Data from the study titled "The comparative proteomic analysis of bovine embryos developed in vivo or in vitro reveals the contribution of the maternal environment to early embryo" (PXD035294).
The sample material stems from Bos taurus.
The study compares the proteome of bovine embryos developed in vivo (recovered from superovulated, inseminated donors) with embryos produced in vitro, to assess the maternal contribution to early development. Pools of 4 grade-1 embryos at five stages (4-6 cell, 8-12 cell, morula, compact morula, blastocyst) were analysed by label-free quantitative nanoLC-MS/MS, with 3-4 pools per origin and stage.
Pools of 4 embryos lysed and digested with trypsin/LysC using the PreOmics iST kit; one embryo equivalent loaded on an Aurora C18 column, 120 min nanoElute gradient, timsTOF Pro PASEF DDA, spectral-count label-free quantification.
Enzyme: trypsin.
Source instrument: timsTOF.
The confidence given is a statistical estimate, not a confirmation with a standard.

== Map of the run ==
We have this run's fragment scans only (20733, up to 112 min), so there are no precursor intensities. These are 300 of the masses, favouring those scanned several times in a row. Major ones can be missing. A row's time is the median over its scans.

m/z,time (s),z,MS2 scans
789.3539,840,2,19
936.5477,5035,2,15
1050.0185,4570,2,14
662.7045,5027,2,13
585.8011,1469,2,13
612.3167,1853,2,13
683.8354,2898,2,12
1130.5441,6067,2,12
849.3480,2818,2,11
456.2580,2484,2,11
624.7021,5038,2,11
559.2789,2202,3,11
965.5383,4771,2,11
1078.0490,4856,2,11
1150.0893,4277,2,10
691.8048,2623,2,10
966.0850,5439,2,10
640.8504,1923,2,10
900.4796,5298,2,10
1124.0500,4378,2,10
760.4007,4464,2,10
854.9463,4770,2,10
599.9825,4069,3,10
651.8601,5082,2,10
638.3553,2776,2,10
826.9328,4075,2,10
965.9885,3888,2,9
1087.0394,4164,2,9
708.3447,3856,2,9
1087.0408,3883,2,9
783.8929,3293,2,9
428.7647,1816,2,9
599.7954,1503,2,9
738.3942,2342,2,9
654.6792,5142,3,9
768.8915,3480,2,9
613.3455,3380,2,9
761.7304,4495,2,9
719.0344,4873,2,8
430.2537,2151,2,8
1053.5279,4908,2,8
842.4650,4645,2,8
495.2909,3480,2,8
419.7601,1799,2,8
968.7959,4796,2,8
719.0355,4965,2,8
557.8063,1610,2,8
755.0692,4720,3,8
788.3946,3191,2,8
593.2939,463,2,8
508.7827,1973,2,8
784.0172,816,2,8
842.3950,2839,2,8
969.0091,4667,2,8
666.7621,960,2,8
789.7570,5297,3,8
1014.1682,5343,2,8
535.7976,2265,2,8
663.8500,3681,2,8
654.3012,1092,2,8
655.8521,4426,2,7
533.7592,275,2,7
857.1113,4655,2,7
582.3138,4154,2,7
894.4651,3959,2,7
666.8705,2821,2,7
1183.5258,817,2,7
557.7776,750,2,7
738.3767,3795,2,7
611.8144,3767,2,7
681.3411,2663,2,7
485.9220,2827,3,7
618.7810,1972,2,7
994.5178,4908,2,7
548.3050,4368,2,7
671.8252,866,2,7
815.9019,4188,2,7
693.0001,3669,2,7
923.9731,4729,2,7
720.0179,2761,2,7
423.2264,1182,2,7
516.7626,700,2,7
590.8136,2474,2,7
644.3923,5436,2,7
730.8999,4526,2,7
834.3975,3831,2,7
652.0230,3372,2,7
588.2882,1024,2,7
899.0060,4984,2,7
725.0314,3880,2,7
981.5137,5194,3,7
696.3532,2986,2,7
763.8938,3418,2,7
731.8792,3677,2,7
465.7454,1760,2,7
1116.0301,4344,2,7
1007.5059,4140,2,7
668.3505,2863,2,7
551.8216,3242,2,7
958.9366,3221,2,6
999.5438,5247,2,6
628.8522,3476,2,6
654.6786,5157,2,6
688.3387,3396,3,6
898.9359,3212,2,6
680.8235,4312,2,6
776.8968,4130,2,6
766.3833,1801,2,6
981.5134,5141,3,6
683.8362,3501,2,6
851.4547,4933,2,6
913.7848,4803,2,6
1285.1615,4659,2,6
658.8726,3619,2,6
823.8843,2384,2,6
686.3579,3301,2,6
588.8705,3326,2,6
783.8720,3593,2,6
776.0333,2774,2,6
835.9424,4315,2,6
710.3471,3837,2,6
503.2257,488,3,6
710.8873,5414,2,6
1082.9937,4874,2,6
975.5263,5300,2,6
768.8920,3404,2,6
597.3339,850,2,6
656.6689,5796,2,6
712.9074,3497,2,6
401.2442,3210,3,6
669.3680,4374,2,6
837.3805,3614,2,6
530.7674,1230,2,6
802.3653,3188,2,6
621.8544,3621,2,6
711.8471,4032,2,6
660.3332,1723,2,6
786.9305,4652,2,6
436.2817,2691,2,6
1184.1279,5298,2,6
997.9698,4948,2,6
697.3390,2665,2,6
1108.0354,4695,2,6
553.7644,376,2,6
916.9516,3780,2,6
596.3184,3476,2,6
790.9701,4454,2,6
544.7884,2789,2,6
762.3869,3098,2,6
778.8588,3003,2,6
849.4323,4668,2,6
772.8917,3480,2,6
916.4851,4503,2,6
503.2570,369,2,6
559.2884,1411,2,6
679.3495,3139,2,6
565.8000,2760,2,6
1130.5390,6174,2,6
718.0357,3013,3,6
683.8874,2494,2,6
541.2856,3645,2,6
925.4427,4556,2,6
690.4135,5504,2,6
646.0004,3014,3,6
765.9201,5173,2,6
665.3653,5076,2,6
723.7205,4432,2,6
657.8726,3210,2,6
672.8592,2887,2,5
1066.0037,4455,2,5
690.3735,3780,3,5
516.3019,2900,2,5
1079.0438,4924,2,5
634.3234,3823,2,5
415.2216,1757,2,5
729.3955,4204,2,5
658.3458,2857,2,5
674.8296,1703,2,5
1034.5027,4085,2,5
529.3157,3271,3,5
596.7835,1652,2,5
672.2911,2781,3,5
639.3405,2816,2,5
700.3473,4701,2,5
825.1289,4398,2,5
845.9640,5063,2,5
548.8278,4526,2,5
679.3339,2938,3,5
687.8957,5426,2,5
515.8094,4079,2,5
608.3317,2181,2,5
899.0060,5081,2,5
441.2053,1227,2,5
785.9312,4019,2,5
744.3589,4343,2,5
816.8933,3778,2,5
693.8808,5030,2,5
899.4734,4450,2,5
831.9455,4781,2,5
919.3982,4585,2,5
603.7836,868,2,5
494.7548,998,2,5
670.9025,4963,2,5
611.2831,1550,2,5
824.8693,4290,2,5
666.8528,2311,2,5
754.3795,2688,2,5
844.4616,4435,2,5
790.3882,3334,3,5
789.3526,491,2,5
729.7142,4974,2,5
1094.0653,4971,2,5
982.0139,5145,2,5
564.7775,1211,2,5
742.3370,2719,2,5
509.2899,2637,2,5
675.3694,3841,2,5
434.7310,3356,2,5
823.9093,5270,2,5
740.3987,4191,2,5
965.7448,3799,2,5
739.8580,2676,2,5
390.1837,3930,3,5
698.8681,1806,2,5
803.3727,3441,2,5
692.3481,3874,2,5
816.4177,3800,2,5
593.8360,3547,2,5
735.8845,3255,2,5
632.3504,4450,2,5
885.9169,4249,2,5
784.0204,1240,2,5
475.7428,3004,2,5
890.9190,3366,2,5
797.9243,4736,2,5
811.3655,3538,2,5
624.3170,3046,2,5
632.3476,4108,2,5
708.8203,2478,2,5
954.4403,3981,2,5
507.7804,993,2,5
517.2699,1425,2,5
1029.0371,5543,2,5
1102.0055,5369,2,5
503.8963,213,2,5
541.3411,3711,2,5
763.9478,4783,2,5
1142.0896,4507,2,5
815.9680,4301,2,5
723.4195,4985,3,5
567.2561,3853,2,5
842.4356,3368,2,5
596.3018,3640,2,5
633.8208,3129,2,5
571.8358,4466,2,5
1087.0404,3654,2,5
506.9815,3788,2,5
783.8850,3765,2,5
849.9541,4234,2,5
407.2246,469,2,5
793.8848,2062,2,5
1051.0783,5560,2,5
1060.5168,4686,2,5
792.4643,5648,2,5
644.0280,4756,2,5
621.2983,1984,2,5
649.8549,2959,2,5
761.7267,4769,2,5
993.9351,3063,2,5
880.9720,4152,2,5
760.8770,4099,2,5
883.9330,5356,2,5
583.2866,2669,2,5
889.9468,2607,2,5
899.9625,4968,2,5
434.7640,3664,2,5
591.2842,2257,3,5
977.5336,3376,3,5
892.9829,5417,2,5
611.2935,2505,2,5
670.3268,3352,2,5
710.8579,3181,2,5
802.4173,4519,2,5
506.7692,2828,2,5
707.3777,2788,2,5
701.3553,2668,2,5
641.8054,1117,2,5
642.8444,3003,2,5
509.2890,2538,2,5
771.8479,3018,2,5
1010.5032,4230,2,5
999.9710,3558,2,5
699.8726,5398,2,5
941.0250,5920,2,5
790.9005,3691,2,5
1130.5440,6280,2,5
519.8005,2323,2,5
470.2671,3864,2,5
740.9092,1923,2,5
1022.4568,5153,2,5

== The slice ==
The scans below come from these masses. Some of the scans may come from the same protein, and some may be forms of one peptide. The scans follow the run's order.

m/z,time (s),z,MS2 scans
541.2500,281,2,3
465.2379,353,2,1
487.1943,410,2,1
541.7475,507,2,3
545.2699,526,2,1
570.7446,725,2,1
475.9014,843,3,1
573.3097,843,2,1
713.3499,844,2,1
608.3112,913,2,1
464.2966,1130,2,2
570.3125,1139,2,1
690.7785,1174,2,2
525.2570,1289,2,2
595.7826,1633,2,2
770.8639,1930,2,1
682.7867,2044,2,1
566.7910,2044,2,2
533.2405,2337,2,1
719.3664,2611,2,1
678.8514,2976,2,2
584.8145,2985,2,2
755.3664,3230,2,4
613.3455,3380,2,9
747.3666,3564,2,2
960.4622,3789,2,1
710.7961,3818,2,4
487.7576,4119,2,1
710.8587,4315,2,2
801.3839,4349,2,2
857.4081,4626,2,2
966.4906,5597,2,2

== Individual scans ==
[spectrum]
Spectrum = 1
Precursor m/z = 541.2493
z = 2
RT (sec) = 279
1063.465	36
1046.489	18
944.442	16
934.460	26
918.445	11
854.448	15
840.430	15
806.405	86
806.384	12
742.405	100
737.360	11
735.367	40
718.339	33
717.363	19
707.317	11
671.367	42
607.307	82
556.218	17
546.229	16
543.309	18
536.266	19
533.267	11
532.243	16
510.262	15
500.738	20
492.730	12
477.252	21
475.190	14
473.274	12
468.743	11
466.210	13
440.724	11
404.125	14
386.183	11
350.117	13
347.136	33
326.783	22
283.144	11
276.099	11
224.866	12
Ions assigned: 742.405 is y(7)-CH4SO, 806.405 is y(7), 607.307 is y(5), 671.367 is y(6)-CH4SO, 735.367 is y(6), 718.339 is y(6)-NH3, 347.136 is b(3), 934.460 is y(8), 717.363 is y(6)-H2O, 536.266 is y(4), 543.309 is y(5)-CH4SO, 532.243 is prec-H2O++, 546.229 is b(5), 475.190 is b(4), 276.099 is b(2)
Proposed sequence: M[Oxidation]QAQAM[Oxidation]IEK
Estimated probability: 99%
Protein: Mitochondrial adenyl nucleotide antiporter SLC25A24 (SLC25A24, A5PJZ1)

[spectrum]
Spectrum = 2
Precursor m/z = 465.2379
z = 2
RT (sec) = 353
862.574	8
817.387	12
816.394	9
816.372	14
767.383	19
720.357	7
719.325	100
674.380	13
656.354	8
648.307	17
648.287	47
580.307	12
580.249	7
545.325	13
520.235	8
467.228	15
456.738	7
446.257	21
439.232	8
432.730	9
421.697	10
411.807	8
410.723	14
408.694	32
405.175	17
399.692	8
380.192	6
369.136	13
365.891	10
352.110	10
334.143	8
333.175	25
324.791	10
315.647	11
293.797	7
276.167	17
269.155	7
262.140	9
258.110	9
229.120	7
Ions assigned: 719.325 is y(6), 648.287 is y(5), 408.694 is y(7)++, 276.167 is y(2), 315.647 is y(5)-H2O++, 816.394 is y(7), 399.692 is y(7)-H2O++, 520.235 is y(4)
Proposed sequence: LPAQEDTR
Estimated probability: 99%
Protein: Coiled-coil domain-containing protein 22 (CCDC22, Q1RMI8)

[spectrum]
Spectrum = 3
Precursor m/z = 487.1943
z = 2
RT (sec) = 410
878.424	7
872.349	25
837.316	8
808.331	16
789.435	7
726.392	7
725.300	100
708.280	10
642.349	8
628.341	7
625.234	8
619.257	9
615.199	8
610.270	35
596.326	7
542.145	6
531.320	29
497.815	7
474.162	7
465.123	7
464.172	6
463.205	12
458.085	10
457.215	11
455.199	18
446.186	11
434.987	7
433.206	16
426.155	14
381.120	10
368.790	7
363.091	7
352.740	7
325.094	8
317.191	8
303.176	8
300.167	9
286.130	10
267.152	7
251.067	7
Ions assigned: 725.300 is y(5), 610.270 is y(4), 808.331 is y(6)-CH4SO, 463.205 is y(3), 446.186 is y(3)-NH3, 708.280 is y(5)-NH3, 303.176 is y(2)
Proposed sequence: TM[Oxidation]DFC[Carbamidomethyl]QR
Estimated probability: 99%
Protein: Cadherin-1 (CDH1, Q6R8F2)

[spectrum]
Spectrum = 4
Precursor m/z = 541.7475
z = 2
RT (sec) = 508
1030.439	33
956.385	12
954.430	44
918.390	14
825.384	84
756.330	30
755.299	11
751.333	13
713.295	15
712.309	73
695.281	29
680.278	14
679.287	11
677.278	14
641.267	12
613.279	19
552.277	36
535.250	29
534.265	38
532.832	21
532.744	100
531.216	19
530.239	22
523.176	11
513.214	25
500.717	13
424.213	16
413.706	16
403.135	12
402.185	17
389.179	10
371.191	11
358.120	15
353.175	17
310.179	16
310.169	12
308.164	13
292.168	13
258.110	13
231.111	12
Ions assigned: 532.744 is prec-H2O++, 825.384 is y(6), 712.309 is y(5), 954.430 is y(7), 534.265 is y(4)-H2O, 552.277 is y(4), 535.250 is y(4)-NH3, 695.281 is y(5)-NH3, 513.214 is b(4)-H2O, 531.216 is b(4), 353.175 is b(3)-H2O, 310.179 is y(2), 424.213 is y(3), 918.390 is b(7)-H2O, 258.110 is b(2), 403.135 is int. C[Carbamidomethyl]QN, 641.267 is b(5)-H2O, 371.191 is b(3)
Proposed sequence: QEIC[Carbamidomethyl]QNYK
Estimated probability: 99%
Protein: Annexin A6 (ANXA6, P79134)

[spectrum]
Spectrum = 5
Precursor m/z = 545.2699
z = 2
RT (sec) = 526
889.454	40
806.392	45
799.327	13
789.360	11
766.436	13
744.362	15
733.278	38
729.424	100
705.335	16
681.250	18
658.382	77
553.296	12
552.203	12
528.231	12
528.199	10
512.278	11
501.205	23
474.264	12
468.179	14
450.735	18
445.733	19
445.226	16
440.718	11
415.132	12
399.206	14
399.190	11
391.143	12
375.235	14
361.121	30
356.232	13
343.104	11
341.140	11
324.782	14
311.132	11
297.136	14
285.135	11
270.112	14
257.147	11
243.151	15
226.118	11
Ions assigned: 729.424 is y(7), 658.382 is y(6), 889.454 is y(8), 361.121 is b(3), 445.226 is y(8)++, 474.264 is y(4), 343.104 is b(3)-H2O
Proposed sequence: AEC[Carbamidomethyl]ALAQQAK
Estimated probability: 90%
Protein: Kinesin-like protein (KIF2C, A0AAF6DLX8)

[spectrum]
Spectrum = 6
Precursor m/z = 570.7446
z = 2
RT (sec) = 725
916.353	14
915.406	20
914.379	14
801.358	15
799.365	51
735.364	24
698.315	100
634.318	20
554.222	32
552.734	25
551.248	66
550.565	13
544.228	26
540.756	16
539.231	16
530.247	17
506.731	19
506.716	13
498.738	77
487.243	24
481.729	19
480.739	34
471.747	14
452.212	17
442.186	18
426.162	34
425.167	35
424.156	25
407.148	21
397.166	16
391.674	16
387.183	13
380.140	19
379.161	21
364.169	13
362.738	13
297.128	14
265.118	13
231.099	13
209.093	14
Ions assigned: 698.315 is y(5), 551.248 is y(4), 799.365 is y(6), 425.167 is b(4)-H2O, 424.156 is int. FM[Oxidation]E, 735.364 is y(6)-CH4SO, 634.318 is y(5)-CH4SO, 391.674 is y(6)-NH3++, 914.379 is y(7), 209.093 is b(2)-H2O, 387.183 is y(3)-NH3
Proposed sequence: EPDTFM[Oxidation]EQK
Estimated probability: 99%
Protein: Cadherin-1 (CDH1, Q6R8F2)

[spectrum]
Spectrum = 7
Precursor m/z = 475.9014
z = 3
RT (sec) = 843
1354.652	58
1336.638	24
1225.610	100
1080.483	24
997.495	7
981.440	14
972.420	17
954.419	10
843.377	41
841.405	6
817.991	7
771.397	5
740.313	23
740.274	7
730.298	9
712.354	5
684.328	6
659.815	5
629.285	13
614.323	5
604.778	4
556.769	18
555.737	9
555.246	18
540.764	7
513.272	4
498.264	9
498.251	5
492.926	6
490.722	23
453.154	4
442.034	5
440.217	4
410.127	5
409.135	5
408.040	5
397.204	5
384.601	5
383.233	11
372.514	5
Ions assigned: 1225.610 is y(10), 1354.652 is y(11), 1336.638 is y(11)-H2O, 556.769 is y(9)++, 383.233 is y(3), 498.264 is y(4), 997.495 is y(8), 841.405 is y(7), 712.354 is y(6)
Proposed sequence: AELDREDVDHVK
Estimated probability: 99%
Protein: Cadherin-1 (CDH1, Q6R8F2)

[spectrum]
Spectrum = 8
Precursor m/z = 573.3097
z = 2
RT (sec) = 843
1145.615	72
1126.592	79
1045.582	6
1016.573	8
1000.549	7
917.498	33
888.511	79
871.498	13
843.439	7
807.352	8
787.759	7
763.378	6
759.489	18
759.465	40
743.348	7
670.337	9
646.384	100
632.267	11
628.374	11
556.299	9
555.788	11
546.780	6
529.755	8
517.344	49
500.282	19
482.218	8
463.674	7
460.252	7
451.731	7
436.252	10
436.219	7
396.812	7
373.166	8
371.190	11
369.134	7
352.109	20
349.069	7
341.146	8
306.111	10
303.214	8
Ions assigned: 646.384 is y(5), 888.511 is y(7), 1145.615 is prec, 517.344 is y(4), 759.465 is y(6), 500.282 is y(8)-NH3++, 871.498 is y(7)-NH3, 628.374 is y(5)-H2O, 371.190 is int. QEL, 436.252 is y(7)-NH3++, 1016.573 is y(8), 482.218 is b(4)-H2O, 303.214 is y(2), 369.134 is b(3)-H2O
Proposed sequence: EQELETLKR
Estimated probability: 99%
Protein: DNA topoisomerase 2 (TOP2A, F1MDU7)

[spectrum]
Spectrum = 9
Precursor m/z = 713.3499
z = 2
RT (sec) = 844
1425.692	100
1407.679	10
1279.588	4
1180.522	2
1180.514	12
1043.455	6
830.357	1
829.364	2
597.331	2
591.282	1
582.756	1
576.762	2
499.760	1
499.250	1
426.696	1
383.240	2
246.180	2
Ions assigned: 1425.692 is prec, 1043.455 is b(9), 1279.588 is b(11), 383.240 is y(3), 1180.522 is b(10), 597.331 is y(5), 829.364 is b(7), 246.180 is y(2), 499.250 is y(8)++
Proposed sequence: AELDREDVDHVK
Estimated probability: 90%
Protein: Cadherin-1 (CDH1, Q6R8F2)

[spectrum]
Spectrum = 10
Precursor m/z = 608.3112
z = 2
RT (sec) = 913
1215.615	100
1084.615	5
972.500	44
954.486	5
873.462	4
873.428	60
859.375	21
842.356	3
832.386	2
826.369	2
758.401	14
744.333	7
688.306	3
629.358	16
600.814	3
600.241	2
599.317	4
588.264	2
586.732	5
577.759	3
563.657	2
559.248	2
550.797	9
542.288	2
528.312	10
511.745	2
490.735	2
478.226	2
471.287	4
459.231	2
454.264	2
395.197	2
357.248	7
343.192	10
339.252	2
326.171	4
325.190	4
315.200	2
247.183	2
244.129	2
Ions assigned: 1215.615 is prec, 873.428 is y(8), 972.500 is y(9), 859.375 is b(8), 629.358 is y(6), 758.401 is y(7), 528.312 is y(5), 343.192 is b(3), 550.797 is y(10)++, 357.248 is y(3), 954.486 is y(9)-H2O, 471.287 is y(4), 326.171 is b(3)-NH3, 325.190 is b(3)-H2O, 688.306 is b(6), 842.356 is b(8)-NH3, 454.264 is y(4)-NH3, 244.129 is b(2), 542.288 is y(10)-NH3++, 315.200 is a(3)
Proposed sequence: DKVDETGNPLK
Estimated probability: 99%
Protein: DNA topoisomerase 2 (TOP2A, F1MDU7)

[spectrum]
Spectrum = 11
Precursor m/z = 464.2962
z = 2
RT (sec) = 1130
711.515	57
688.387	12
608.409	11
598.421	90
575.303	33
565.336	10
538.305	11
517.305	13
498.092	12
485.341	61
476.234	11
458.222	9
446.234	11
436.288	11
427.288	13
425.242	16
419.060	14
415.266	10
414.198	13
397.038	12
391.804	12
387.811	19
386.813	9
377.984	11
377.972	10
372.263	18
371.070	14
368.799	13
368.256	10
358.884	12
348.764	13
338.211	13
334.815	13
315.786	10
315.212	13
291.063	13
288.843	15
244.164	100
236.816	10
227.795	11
Ions assigned: 244.164 is y(2), 598.421 is y(5), 485.341 is y(4), 711.515 is y(6), 372.263 is y(3), 425.242 is b(4)-H2O, 427.288 is int. SLIL
Proposed sequence: ESLILKPK
Estimated probability: 99%
Protein: Cadherin-1 (CDH1, Q6R8F2)

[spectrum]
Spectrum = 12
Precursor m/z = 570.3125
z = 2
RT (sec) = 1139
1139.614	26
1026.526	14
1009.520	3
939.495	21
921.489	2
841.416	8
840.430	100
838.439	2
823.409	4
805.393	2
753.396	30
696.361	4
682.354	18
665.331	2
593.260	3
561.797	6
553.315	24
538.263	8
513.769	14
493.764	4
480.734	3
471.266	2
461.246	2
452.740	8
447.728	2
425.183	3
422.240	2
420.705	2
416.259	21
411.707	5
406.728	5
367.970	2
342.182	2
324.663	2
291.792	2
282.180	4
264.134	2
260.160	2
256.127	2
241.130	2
Ions assigned: 840.430 is y(7), 753.396 is y(6), 1139.614 is prec, 939.495 is y(8), 1026.526 is y(9), 513.769 is y(9)++, 561.797 is prec-NH3++, 282.180 is b(3)-H2O, 461.246 is y(8)-H2O++, 921.489 is y(8)-H2O
Proposed sequence: ISVSRSTSFR
Estimated probability: 90%

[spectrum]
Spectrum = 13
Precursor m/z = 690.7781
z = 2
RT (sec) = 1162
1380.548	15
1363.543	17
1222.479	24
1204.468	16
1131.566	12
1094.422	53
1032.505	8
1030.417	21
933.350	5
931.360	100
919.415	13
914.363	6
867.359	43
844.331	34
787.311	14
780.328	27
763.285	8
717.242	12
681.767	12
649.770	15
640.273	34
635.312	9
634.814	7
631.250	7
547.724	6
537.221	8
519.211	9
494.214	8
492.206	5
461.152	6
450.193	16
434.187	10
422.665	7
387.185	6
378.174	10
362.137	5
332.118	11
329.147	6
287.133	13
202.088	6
Ions assigned: 931.360 is y(8), 1094.422 is y(9), 867.359 is y(8)-CH4SO, 844.331 is y(7), 640.273 is y(5), 780.328 is y(7)-CH4SO, 1222.479 is y(10), 450.193 is b(4), 1204.468 is y(10)-H2O, 1380.548 is prec, 787.311 is y(6), 287.133 is b(3), 681.767 is prec-H2O++, 378.174 is y(3), 519.211 is b(5)-H2O, 537.221 is b(5), 631.250 is y(11)-H2O++, 422.665 is y(7)++, 547.724 is y(9)++
Proposed sequence: TGQYSGM[Oxidation]FDC[Carbamidomethyl]AK
Estimated probability: 99%
Protein: Mitochondrial adenyl nucleotide antiporter SLC25A24 (SLC25A24, A5PJZ1)

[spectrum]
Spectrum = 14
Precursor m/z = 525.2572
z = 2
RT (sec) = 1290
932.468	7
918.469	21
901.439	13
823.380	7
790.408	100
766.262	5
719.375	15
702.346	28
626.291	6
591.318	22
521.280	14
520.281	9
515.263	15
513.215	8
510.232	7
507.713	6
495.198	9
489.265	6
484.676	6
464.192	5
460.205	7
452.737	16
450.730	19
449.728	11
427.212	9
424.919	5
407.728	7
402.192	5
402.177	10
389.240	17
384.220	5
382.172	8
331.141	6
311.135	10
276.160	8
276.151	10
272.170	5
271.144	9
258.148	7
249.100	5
Ions assigned: 790.408 is y(7), 702.346 is y(6)-NH3, 591.318 is y(5), 918.469 is y(8), 450.730 is y(8)-H2O++, 389.240 is y(3), 719.375 is y(6), 901.439 is y(8)-NH3, 402.177 is int. AQAM, 276.151 is y(2), 520.281 is y(4), 513.215 is b(5)-NH3, 258.148 is y(2)-H2O, 331.141 is b(3)
Proposed sequence: MQAQAMIEK
Estimated probability: 99%
Protein: Mitochondrial adenyl nucleotide antiporter SLC25A24 (SLC25A24, A5PJZ1)

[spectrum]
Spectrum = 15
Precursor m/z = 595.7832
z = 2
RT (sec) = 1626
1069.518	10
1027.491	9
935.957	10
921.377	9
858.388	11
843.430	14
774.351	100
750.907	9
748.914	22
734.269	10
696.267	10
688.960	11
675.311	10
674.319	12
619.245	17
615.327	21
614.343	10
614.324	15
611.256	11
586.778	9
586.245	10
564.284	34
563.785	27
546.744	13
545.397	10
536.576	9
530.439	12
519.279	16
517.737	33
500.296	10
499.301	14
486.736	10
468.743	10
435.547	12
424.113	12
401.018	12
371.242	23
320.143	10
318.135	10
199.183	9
Ions assigned: 774.351 is y(7), 564.284 is prec-CH4SO++ iso1, 517.737 is y(9)++, 563.785 is prec-CH4SO++, 371.242 is y(3), 614.324 is y(6), 499.301 is y(5), 586.778 is prec-H2O++, 921.377 is y(8), 1027.491 is y(10)-CH4SO
Proposed sequence: VGLM[Oxidation]C[Carbamidomethyl]DGAPVR
Estimated probability: 99%
Protein: Aminomethyltransferase, mitochondrial (AMT, P25285)

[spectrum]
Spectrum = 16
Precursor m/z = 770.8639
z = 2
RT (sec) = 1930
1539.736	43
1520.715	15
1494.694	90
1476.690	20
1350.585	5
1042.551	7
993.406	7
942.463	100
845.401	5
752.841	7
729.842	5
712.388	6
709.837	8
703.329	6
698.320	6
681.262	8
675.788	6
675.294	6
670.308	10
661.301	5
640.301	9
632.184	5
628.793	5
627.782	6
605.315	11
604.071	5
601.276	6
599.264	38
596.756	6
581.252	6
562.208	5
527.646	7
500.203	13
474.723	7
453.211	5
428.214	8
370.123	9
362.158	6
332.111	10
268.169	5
Ions assigned: 942.463 is y(8), 599.264 is b(6), 500.203 is b(5), 605.315 is y(11)++, 332.111 is b(3), 428.214 is int. QEGL, 712.388 is y(6)-H2O, 581.252 is b(6)-H2O, 845.401 is y(7)
Proposed sequence: SEDPAVPDQEGLQR
Estimated probability: 90%
Protein: Protein spinster homolog 1 (SPNS1, Q08DX7)

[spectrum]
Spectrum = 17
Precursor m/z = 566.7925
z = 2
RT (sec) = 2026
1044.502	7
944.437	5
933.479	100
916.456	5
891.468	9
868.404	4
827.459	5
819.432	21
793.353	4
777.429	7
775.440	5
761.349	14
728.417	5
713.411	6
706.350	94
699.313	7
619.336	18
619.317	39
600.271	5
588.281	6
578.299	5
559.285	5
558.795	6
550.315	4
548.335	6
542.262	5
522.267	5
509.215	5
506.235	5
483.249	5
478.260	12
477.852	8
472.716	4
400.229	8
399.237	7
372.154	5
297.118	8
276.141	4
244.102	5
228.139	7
Ions assigned: 933.479 is y(8), 706.350 is y(6), 619.317 is y(5), 819.432 is y(7), 297.118 is b(3)-NH3, 399.237 is y(3)-H2O, 1044.502 is y(9)-NH3, 699.313 is b(7)-NH3, 916.456 is y(8)-NH3, 522.267 is y(9)-H2O++
Proposed sequence: AQNLSAMEIR
Estimated probability: 90%
Protein: Isoleucine--tRNA ligase, mitochondrial (IARS2, G3MWG4)

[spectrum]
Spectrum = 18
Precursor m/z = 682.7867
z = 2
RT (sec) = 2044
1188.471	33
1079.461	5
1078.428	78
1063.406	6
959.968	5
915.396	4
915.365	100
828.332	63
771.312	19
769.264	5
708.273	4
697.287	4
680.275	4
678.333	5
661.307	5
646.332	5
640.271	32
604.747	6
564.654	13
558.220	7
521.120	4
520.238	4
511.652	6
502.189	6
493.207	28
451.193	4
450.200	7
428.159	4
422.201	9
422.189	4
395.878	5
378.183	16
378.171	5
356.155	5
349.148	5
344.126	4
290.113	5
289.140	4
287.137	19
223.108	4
Compared with scan 13, the neutral mass is about 15.98 Da lighter. Recurring here: scan 13's b(3), b(4), y(3) and y(5). Moved by the same mass: scan 13's y(6) to 771.312, y(7) to 828.332, y(8) to 915.365, y(9) to 1078.428.
Ions assigned: 915.365 is y(8), 1078.428 is y(9), 828.332 is y(7), 1188.471 is y(10)-H2O, 640.271 is y(5), 493.207 is y(4), 771.312 is y(6), 287.137 is b(3), 378.183 is y(3), 422.201 is a(4), 450.200 is b(4), 349.148 is int. GQY, 708.273 is b(7)-NH3
Proposed sequence: TGQYSGMFDC[Carbamidomethyl]AK
Estimated probability: 99%
Protein: Mitochondrial adenyl nucleotide antiporter SLC25A24 (SLC25A24, A5PJZ1)

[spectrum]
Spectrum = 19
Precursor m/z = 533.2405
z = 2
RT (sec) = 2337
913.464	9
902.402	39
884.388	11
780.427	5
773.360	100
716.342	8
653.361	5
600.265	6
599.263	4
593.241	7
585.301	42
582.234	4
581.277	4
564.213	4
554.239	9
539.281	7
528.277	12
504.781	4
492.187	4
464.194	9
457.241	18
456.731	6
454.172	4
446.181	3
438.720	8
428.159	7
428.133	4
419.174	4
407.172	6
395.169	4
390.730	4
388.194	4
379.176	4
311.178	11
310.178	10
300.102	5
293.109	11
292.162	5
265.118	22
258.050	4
Ions assigned: 773.360 is y(7), 585.301 is y(5), 902.402 is y(8), 265.118 is a(2), 457.241 is y(3), 528.277 is y(4), 884.388 is y(8)-H2O, 293.109 is b(2), 310.178 is y(2), 716.342 is y(6), 407.172 is int. MGAF, 292.162 is y(2)-H2O
Proposed sequence: YEGMGAFYK
Estimated probability: 99%
Protein: Mitochondrial adenyl nucleotide antiporter SLC25A24 (SLC25A24, A5PJZ1)

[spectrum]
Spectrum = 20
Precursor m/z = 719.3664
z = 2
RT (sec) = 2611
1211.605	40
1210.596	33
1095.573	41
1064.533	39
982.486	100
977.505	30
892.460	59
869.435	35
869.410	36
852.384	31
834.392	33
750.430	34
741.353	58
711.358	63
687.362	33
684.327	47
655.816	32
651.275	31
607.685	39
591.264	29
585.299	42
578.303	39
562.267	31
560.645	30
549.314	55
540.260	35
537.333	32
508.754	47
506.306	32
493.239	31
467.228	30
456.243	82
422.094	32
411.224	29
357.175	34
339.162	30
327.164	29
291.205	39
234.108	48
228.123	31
Ions assigned: 982.486 is y(9), 456.243 is b(4), 741.353 is y(7), 234.108 is y(2), 684.327 is y(6), 1095.573 is y(10), 1211.605 is y(11) iso1, 869.410 is y(8), 357.175 is int. QDL, 1210.596 is y(11), 852.384 is y(8)-NH3
Proposed sequence: VQDLIQGHLEASQ
Estimated probability: 99%
Protein: Gem-associated protein 6 (GEMIN6, Q2KHW8)

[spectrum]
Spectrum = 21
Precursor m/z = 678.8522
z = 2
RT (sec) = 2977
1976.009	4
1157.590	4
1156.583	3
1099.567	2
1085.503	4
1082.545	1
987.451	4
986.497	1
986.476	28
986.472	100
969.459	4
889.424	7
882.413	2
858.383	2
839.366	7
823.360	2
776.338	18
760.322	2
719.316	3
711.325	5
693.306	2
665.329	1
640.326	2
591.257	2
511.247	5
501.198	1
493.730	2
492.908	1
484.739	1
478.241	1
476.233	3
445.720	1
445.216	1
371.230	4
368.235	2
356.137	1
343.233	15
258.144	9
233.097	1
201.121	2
Ions assigned: 986.476 is y(9), 776.338 is y(7), 343.233 is a(4), 258.144 is b(3), 889.424 is y(8), 511.247 is int. PLGQD, 371.230 is b(4), 969.459 is y(9)-NH3, 476.233 is y(4), 719.316 is y(6), 1156.583 is y(11), 201.121 is b(2), 591.257 is y(5), 1099.567 is y(10), 445.720 is y(8)++ iso1, 445.216 is y(8)++, 484.739 is y(9)-H2O++, 1082.545 is y(10)-NH3
Proposed sequence: SLGIPLGQDAEEK
Estimated probability: 99%
Protein: Mitochondrial adenyl nucleotide antiporter SLC25A24 (SLC25A24, A5PJZ1)

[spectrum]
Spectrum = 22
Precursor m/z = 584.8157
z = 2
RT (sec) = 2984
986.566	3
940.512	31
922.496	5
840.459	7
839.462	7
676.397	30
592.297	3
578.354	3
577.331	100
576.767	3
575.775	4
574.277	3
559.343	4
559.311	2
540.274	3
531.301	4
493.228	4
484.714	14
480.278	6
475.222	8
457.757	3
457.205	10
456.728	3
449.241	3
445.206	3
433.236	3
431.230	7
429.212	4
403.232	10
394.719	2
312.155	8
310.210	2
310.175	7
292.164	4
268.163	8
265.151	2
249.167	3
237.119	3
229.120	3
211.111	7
Ions assigned: 577.331 is y(5), 940.512 is y(8), 676.397 is y(6), 475.222 is b(4)-H2O, 268.163 is int. PGL, 312.155 is b(3)-H2O, 310.175 is y(2), 839.462 is y(7), 840.459 is y(7) iso1, 431.230 is int. PGLY, 211.111 is b(2)-H2O, 480.278 is y(4), 922.496 is y(8)-H2O, 292.164 is y(2)-H2O, 493.228 is b(4), 592.297 is b(5), 574.277 is b(5)-H2O, 229.120 is b(2)
Proposed sequence: EVTYVPGLYK
Estimated probability: 99%
Protein: DNA topoisomerase 2 (TOP2A, F1MDU7)

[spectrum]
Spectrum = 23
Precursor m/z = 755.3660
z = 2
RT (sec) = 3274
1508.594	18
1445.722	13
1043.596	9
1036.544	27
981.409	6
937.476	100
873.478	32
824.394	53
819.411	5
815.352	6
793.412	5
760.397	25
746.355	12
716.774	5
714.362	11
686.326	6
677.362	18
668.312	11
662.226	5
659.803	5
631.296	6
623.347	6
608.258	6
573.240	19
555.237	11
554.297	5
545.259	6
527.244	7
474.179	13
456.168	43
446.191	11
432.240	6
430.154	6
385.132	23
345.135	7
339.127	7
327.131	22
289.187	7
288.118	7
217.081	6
Ions assigned: 937.476 is y(8), 824.394 is y(7), 456.168 is b(5)-H2O, 873.478 is y(8)-CH4SO, 1036.544 is y(9), 760.397 is y(7)-CH4SO, 385.132 is b(4)-H2O, 573.240 is b(6), 677.362 is y(6), 474.179 is b(5), 746.355 is prec-H2O++, 555.237 is b(6)-H2O, 668.312 is b(7)-H2O, 289.187 is y(3), 288.118 is b(3), 217.081 is int. TD, 686.326 is b(7), 815.352 is b(8)-H2O, 554.297 is y(10)++
Proposed sequence: EGTDAVIM[Oxidation]M[Oxidation]LQAAK
Estimated probability: 99%
Protein: Isoleucine--tRNA ligase, mitochondrial (IARS2, G3MWG4)

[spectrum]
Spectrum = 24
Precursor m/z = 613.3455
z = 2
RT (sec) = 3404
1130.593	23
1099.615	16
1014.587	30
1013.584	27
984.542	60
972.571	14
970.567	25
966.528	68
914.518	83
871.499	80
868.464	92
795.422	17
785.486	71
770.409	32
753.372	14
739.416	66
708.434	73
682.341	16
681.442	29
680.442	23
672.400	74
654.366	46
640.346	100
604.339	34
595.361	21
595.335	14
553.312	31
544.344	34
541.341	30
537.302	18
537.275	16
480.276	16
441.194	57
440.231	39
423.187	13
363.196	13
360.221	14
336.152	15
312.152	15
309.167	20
Ions assigned: 914.518 is y(8), 672.400 is y(6), 785.486 is y(7), 441.194 is b(4), 544.344 is y(5), 604.339 is prec-H2O++, 1014.587 is y(9) iso1, 1013.584 is y(9), 682.341 is b(6), 312.152 is b(3), 360.221 is y(3), 753.372 is b(7), 423.187 is b(4)-H2O
Proposed sequence: DPVEIQALVNK
Estimated probability: 99%
Protein: LYR motif-containing protein 4 (LYRM4, Q0VCG0)

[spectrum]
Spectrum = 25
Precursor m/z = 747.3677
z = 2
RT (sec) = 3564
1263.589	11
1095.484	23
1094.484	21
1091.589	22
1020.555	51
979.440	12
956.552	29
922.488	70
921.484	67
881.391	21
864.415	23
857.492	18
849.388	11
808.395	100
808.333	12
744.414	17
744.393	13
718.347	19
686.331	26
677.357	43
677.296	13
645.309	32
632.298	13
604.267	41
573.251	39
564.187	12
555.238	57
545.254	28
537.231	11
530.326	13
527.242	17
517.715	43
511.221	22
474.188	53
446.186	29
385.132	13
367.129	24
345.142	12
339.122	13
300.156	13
Compared with scan 23, the neutral mass is about 16.00 Da lighter. The peaks in common include that scan's b(5), b(6), b(7) and y(6). Shifted by that mass: that scan's y(7) to 808.395, y(8) to 921.484, y(9) to 1020.555.
Ions assigned: 808.395 is y(7), 922.488 is y(8) iso1, 921.484 is y(8), 555.238 is b(6)-H2O, 474.188 is b(5), 1020.555 is y(9), 677.357 is y(6), 573.251 is b(6), 446.186 is a(5), 956.552 is y(9)-CH4SO, 545.254 is a(6), 686.331 is b(7), 1091.589 is y(10), 857.492 is y(8)-CH4SO, 385.132 is b(4)-H2O, 530.326 is y(5)
Proposed sequence: EGTDAVIMM[Oxidation]LQAAK
Estimated probability: 90%
Protein: Isoleucine--tRNA ligase, mitochondrial (IARS2, G3MWG4)

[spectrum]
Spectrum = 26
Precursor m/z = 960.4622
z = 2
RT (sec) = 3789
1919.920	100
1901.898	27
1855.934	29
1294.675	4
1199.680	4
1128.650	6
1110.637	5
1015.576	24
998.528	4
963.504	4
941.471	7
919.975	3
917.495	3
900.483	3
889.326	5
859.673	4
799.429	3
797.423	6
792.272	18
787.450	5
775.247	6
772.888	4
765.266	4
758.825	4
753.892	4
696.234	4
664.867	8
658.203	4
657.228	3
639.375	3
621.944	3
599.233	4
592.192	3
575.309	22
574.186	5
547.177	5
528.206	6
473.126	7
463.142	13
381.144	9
Ions assigned: 1015.576 is y(9), 575.309 is y(5), 792.272 is b(7), 463.142 is b(4), 664.867 is y(12)++, 1128.650 is y(10), 787.450 is y(7), 574.186 is b(5)-H2O, 1110.637 is y(10)-H2O, 1199.680 is y(11), 998.528 is y(9)-NH3, 592.192 is b(5), 657.228 is b(6)-CH4SO
Proposed sequence: EEM[Oxidation]GEEAIVELVENGKK
Estimated probability: 90%
Protein: Myosin-9 (MYH9, F1MQ37)

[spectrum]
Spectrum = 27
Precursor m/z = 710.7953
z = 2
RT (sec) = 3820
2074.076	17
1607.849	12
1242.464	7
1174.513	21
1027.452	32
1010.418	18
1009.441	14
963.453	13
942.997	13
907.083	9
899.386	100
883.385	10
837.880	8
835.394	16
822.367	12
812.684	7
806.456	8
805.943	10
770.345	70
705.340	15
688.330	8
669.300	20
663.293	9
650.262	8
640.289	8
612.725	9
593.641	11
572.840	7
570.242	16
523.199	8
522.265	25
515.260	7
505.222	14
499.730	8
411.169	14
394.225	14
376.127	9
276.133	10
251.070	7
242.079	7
Ions assigned: 899.386 is y(7), 770.345 is y(6), 1027.452 is y(8), 522.265 is y(4), 1174.513 is y(9), 669.300 is y(5), 1010.418 is y(8)-NH3, 835.394 is y(7)-CH4SO, 1009.441 is y(8)-H2O, 505.222 is y(8)-H2O++, 963.453 is y(8)-CH4SO, 276.133 is int. FQ, 376.127 is b(3)-H2O
Proposed sequence: DMFQETM[Oxidation]EAFR
Estimated probability: 99%
Protein: Myosin-9 (MYH9, F1MQ37)

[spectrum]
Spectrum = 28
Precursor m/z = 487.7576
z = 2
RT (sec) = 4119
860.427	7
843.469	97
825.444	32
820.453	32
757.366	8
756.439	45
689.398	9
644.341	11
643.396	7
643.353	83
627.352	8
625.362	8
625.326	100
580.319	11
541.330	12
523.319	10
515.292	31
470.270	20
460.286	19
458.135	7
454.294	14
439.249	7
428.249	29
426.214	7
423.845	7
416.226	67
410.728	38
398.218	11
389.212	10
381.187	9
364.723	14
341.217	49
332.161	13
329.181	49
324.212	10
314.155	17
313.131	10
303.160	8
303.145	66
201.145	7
Ions assigned: 843.469 is y(7), 643.353 is y(5), 756.439 is y(6), 825.444 is y(7)-H2O, 314.155 is b(3)-H2O, 332.161 is b(3)
Proposed sequence: MSLKNEPR
Estimated probability: 90%
Protein: Phospholipase (PLD1, A0A3Q1LL74)

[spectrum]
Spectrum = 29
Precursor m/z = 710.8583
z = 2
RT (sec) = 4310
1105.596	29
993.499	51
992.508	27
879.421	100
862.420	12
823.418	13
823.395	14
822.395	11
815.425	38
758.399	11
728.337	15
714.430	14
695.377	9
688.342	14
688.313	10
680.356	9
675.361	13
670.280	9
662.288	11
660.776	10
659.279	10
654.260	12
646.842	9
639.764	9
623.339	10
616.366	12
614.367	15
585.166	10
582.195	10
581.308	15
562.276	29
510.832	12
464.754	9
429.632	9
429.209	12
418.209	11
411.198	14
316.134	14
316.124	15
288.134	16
Ions assigned: 879.421 is y(9), 815.425 is y(9)-CH4SO, 1105.596 is y(11), 562.276 is y(6), 992.508 is y(10), 288.134 is a(2), 581.308 is b(5)-H2O, 728.337 is b(6)-H2O, 316.134 is b(2), 411.198 is b(3)-H2O, 675.361 is y(7), 429.209 is b(3), 822.395 is y(8), 758.399 is y(8)-CH4SO
Proposed sequence: EWLLGM[Oxidation]LGAESAK
Estimated probability: 99%
Protein: DNA topoisomerase 2 (TOP2A, F1MDU7)

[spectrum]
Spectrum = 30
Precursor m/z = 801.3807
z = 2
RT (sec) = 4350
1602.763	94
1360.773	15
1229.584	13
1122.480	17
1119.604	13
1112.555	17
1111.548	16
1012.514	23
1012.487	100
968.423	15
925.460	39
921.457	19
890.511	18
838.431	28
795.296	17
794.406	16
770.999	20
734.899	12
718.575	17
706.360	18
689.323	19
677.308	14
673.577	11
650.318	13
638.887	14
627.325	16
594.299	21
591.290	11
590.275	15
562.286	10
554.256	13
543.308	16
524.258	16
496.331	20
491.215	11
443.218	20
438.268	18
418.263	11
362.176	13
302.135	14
Ions assigned: 1012.487 is y(10), 925.460 is y(9), 838.431 is y(8), 1112.555 is y(11) iso1, 1111.548 is y(11), 590.275 is b(5), 968.423 is b(9), 677.308 is b(6), 302.135 is int. DVS, 418.263 is y(4), 491.215 is b(4), 562.286 is a(5)
Proposed sequence: IFDDVSSGFSELASK
Estimated probability: 90%
Protein: ADP-ribosylation factor GTPase-activating protein 1 (ARFGAP1, F1MI54)

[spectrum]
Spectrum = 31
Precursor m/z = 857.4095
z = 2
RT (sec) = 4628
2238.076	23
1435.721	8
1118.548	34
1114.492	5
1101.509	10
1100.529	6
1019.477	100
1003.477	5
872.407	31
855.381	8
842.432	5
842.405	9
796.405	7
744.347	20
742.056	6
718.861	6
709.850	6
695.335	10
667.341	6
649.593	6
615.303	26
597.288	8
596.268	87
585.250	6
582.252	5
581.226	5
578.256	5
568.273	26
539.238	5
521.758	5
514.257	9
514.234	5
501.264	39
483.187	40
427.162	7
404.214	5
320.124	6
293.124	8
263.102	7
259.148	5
Ions assigned: 1019.477 is y(8), 596.268 is b(5), 483.187 is b(4), 501.264 is y(4), 1118.548 is y(9), 872.407 is y(7), 615.303 is y(5), 568.273 is a(5), 744.347 is y(6), 1101.509 is y(9)-NH3, 695.335 is b(6), 842.405 is b(7), 1435.721 is y(12), 855.381 is y(7)-NH3, 597.288 is y(5)-H2O, 1100.529 is y(9)-H2O, 709.850 is y(12)-NH3++, 667.341 is a(6), 578.256 is b(5)-H2O, 404.214 is y(3)
Proposed sequence: DYFGLVFQENPEQK
Estimated probability: 99%
Protein: Protein 4.1 (EPB41L2, A0A3Q1LWK1)

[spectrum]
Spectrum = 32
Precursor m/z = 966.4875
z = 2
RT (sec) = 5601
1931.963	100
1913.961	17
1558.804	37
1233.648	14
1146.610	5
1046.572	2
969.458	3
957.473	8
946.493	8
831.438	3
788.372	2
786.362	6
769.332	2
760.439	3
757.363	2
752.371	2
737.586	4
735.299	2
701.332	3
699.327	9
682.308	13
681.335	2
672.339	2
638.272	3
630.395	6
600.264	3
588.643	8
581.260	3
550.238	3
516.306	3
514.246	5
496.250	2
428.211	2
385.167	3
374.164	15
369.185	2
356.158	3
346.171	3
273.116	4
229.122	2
Ions assigned: 1931.963 is prec, 1558.804 is y(14), 374.164 is b(4), 1233.648 is y(11), 682.308 is b(7)-NH3, 699.327 is b(7), 957.473 is prec-H2O++, 946.493 is y(8), 786.362 is b(8), 1146.610 is y(10), 514.246 is int. PEVST, 273.116 is b(3), 346.171 is a(4), 760.439 is y(6), 356.158 is b(4)-H2O, 600.264 is b(6), 969.458 is b(10)-NH3, 516.306 is y(4), 769.332 is b(8)-NH3
Proposed sequence: TGNTPEVSTVDAMLDLIR
Estimated probability: 90%
Protein: Excitatory amino acid transporter 3 (SLC1A1, Q95135)

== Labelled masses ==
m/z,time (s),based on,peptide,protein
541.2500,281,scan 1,M[Oxidation]QAQAM[Oxidation]IEK,SLC25A24
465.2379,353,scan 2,LPAQEDTR,CCDC22
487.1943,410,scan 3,TM[Oxidation]DFC[Carbamidomethyl]QR,CDH1
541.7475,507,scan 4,QEIC[Carbamidomethyl]QNYK,ANXA6
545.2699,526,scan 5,AEC[Carbamidomethyl]ALAQQAK,KIF2C
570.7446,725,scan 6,EPDTFM[Oxidation]EQK,CDH1
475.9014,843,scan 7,AELDREDVDHVK,CDH1
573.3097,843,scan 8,EQELETLKR,TOP2A
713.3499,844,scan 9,AELDREDVDHVK,CDH1
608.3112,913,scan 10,DKVDETGNPLK,TOP2A
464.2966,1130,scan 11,ESLILKPK,CDH1
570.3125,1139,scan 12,ISVSRSTSFR,-
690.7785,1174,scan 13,TGQYSGM[Oxidation]FDC[Carbamidomethyl]AK,SLC25A24
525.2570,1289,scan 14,MQAQAMIEK,SLC25A24
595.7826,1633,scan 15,VGLM[Oxidation]C[Carbamidomethyl]DGAPVR,AMT
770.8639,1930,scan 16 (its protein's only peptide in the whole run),SEDPAVPDQEGLQR,SPNS1 (rests on one peptide)
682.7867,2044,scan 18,TGQYSGMFDC[Carbamidomethyl]AK,SLC25A24
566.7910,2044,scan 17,AQNLSAMEIR,IARS2
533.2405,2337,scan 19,YEGMGAFYK,SLC25A24
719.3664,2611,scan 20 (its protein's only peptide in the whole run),VQDLIQGHLEASQ,GEMIN6 (rests on one peptide)
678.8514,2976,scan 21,SLGIPLGQDAEEK,SLC25A24
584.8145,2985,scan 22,EVTYVPGLYK,TOP2A
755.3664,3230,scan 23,EGTDAVIM[Oxidation]M[Oxidation]LQAAK,IARS2
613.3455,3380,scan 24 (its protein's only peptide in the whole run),DPVEIQALVNK,LYRM4 (rests on one peptide)
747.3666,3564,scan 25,EGTDAVIMM[Oxidation]LQAAK,IARS2
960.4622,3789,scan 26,EEM[Oxidation]GEEAIVELVENGKK,MYH9
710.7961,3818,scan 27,DMFQETM[Oxidation]EAFR,MYH9
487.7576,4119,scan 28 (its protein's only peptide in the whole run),MSLKNEPR,PLD1 (rests on one peptide)
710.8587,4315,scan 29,EWLLGM[Oxidation]LGAESAK,TOP2A
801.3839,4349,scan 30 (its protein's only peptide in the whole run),IFDDVSSGFSELASK,ARFGAP1 (rests on one peptide)
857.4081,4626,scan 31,DYFGLVFQENPEQK,EPB41L2
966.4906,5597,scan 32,TGNTPEVSTVDAMLDLIR,SLC1A1

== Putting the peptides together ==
- Scans 1, 13, 14, 18, 19 and 21: 4 peptides of Mitochondrial adenyl nucleotide antiporter SLC25A24 (SLC25A24, A5PJZ1). These scans cover residues 50-62, 321-332, 337-345 and 413-421 of its 477 residues.
- Scans 3, 6, 7, 9 and 11: 4 peptides of Cadherin-1 (CDH1, Q6R8F2). These scans cover residues 512-520, 546-557, 599-605 and 648-655 of its 882 residues.
- Scans 8, 10, 22 and 29: 4 peptides of DNA topoisomerase 2 (TOP2A, F1MDU7). These scans cover residues 74-83, 277-287, 1035-1047 and 1152-1160 of its 1532 residues.
- Scans 17, 23 and 25: 2 peptides of Isoleucine--tRNA ligase, mitochondrial (IARS2, G3MWG4). These scans cover residues 172-181 and 438-451 of its 1012 residues.
- Scans 26 and 27: 2 peptides of Myosin-9 (MYH9, F1MQ37). These scans cover residues 48-64 and 317-327 of its 1965 residues.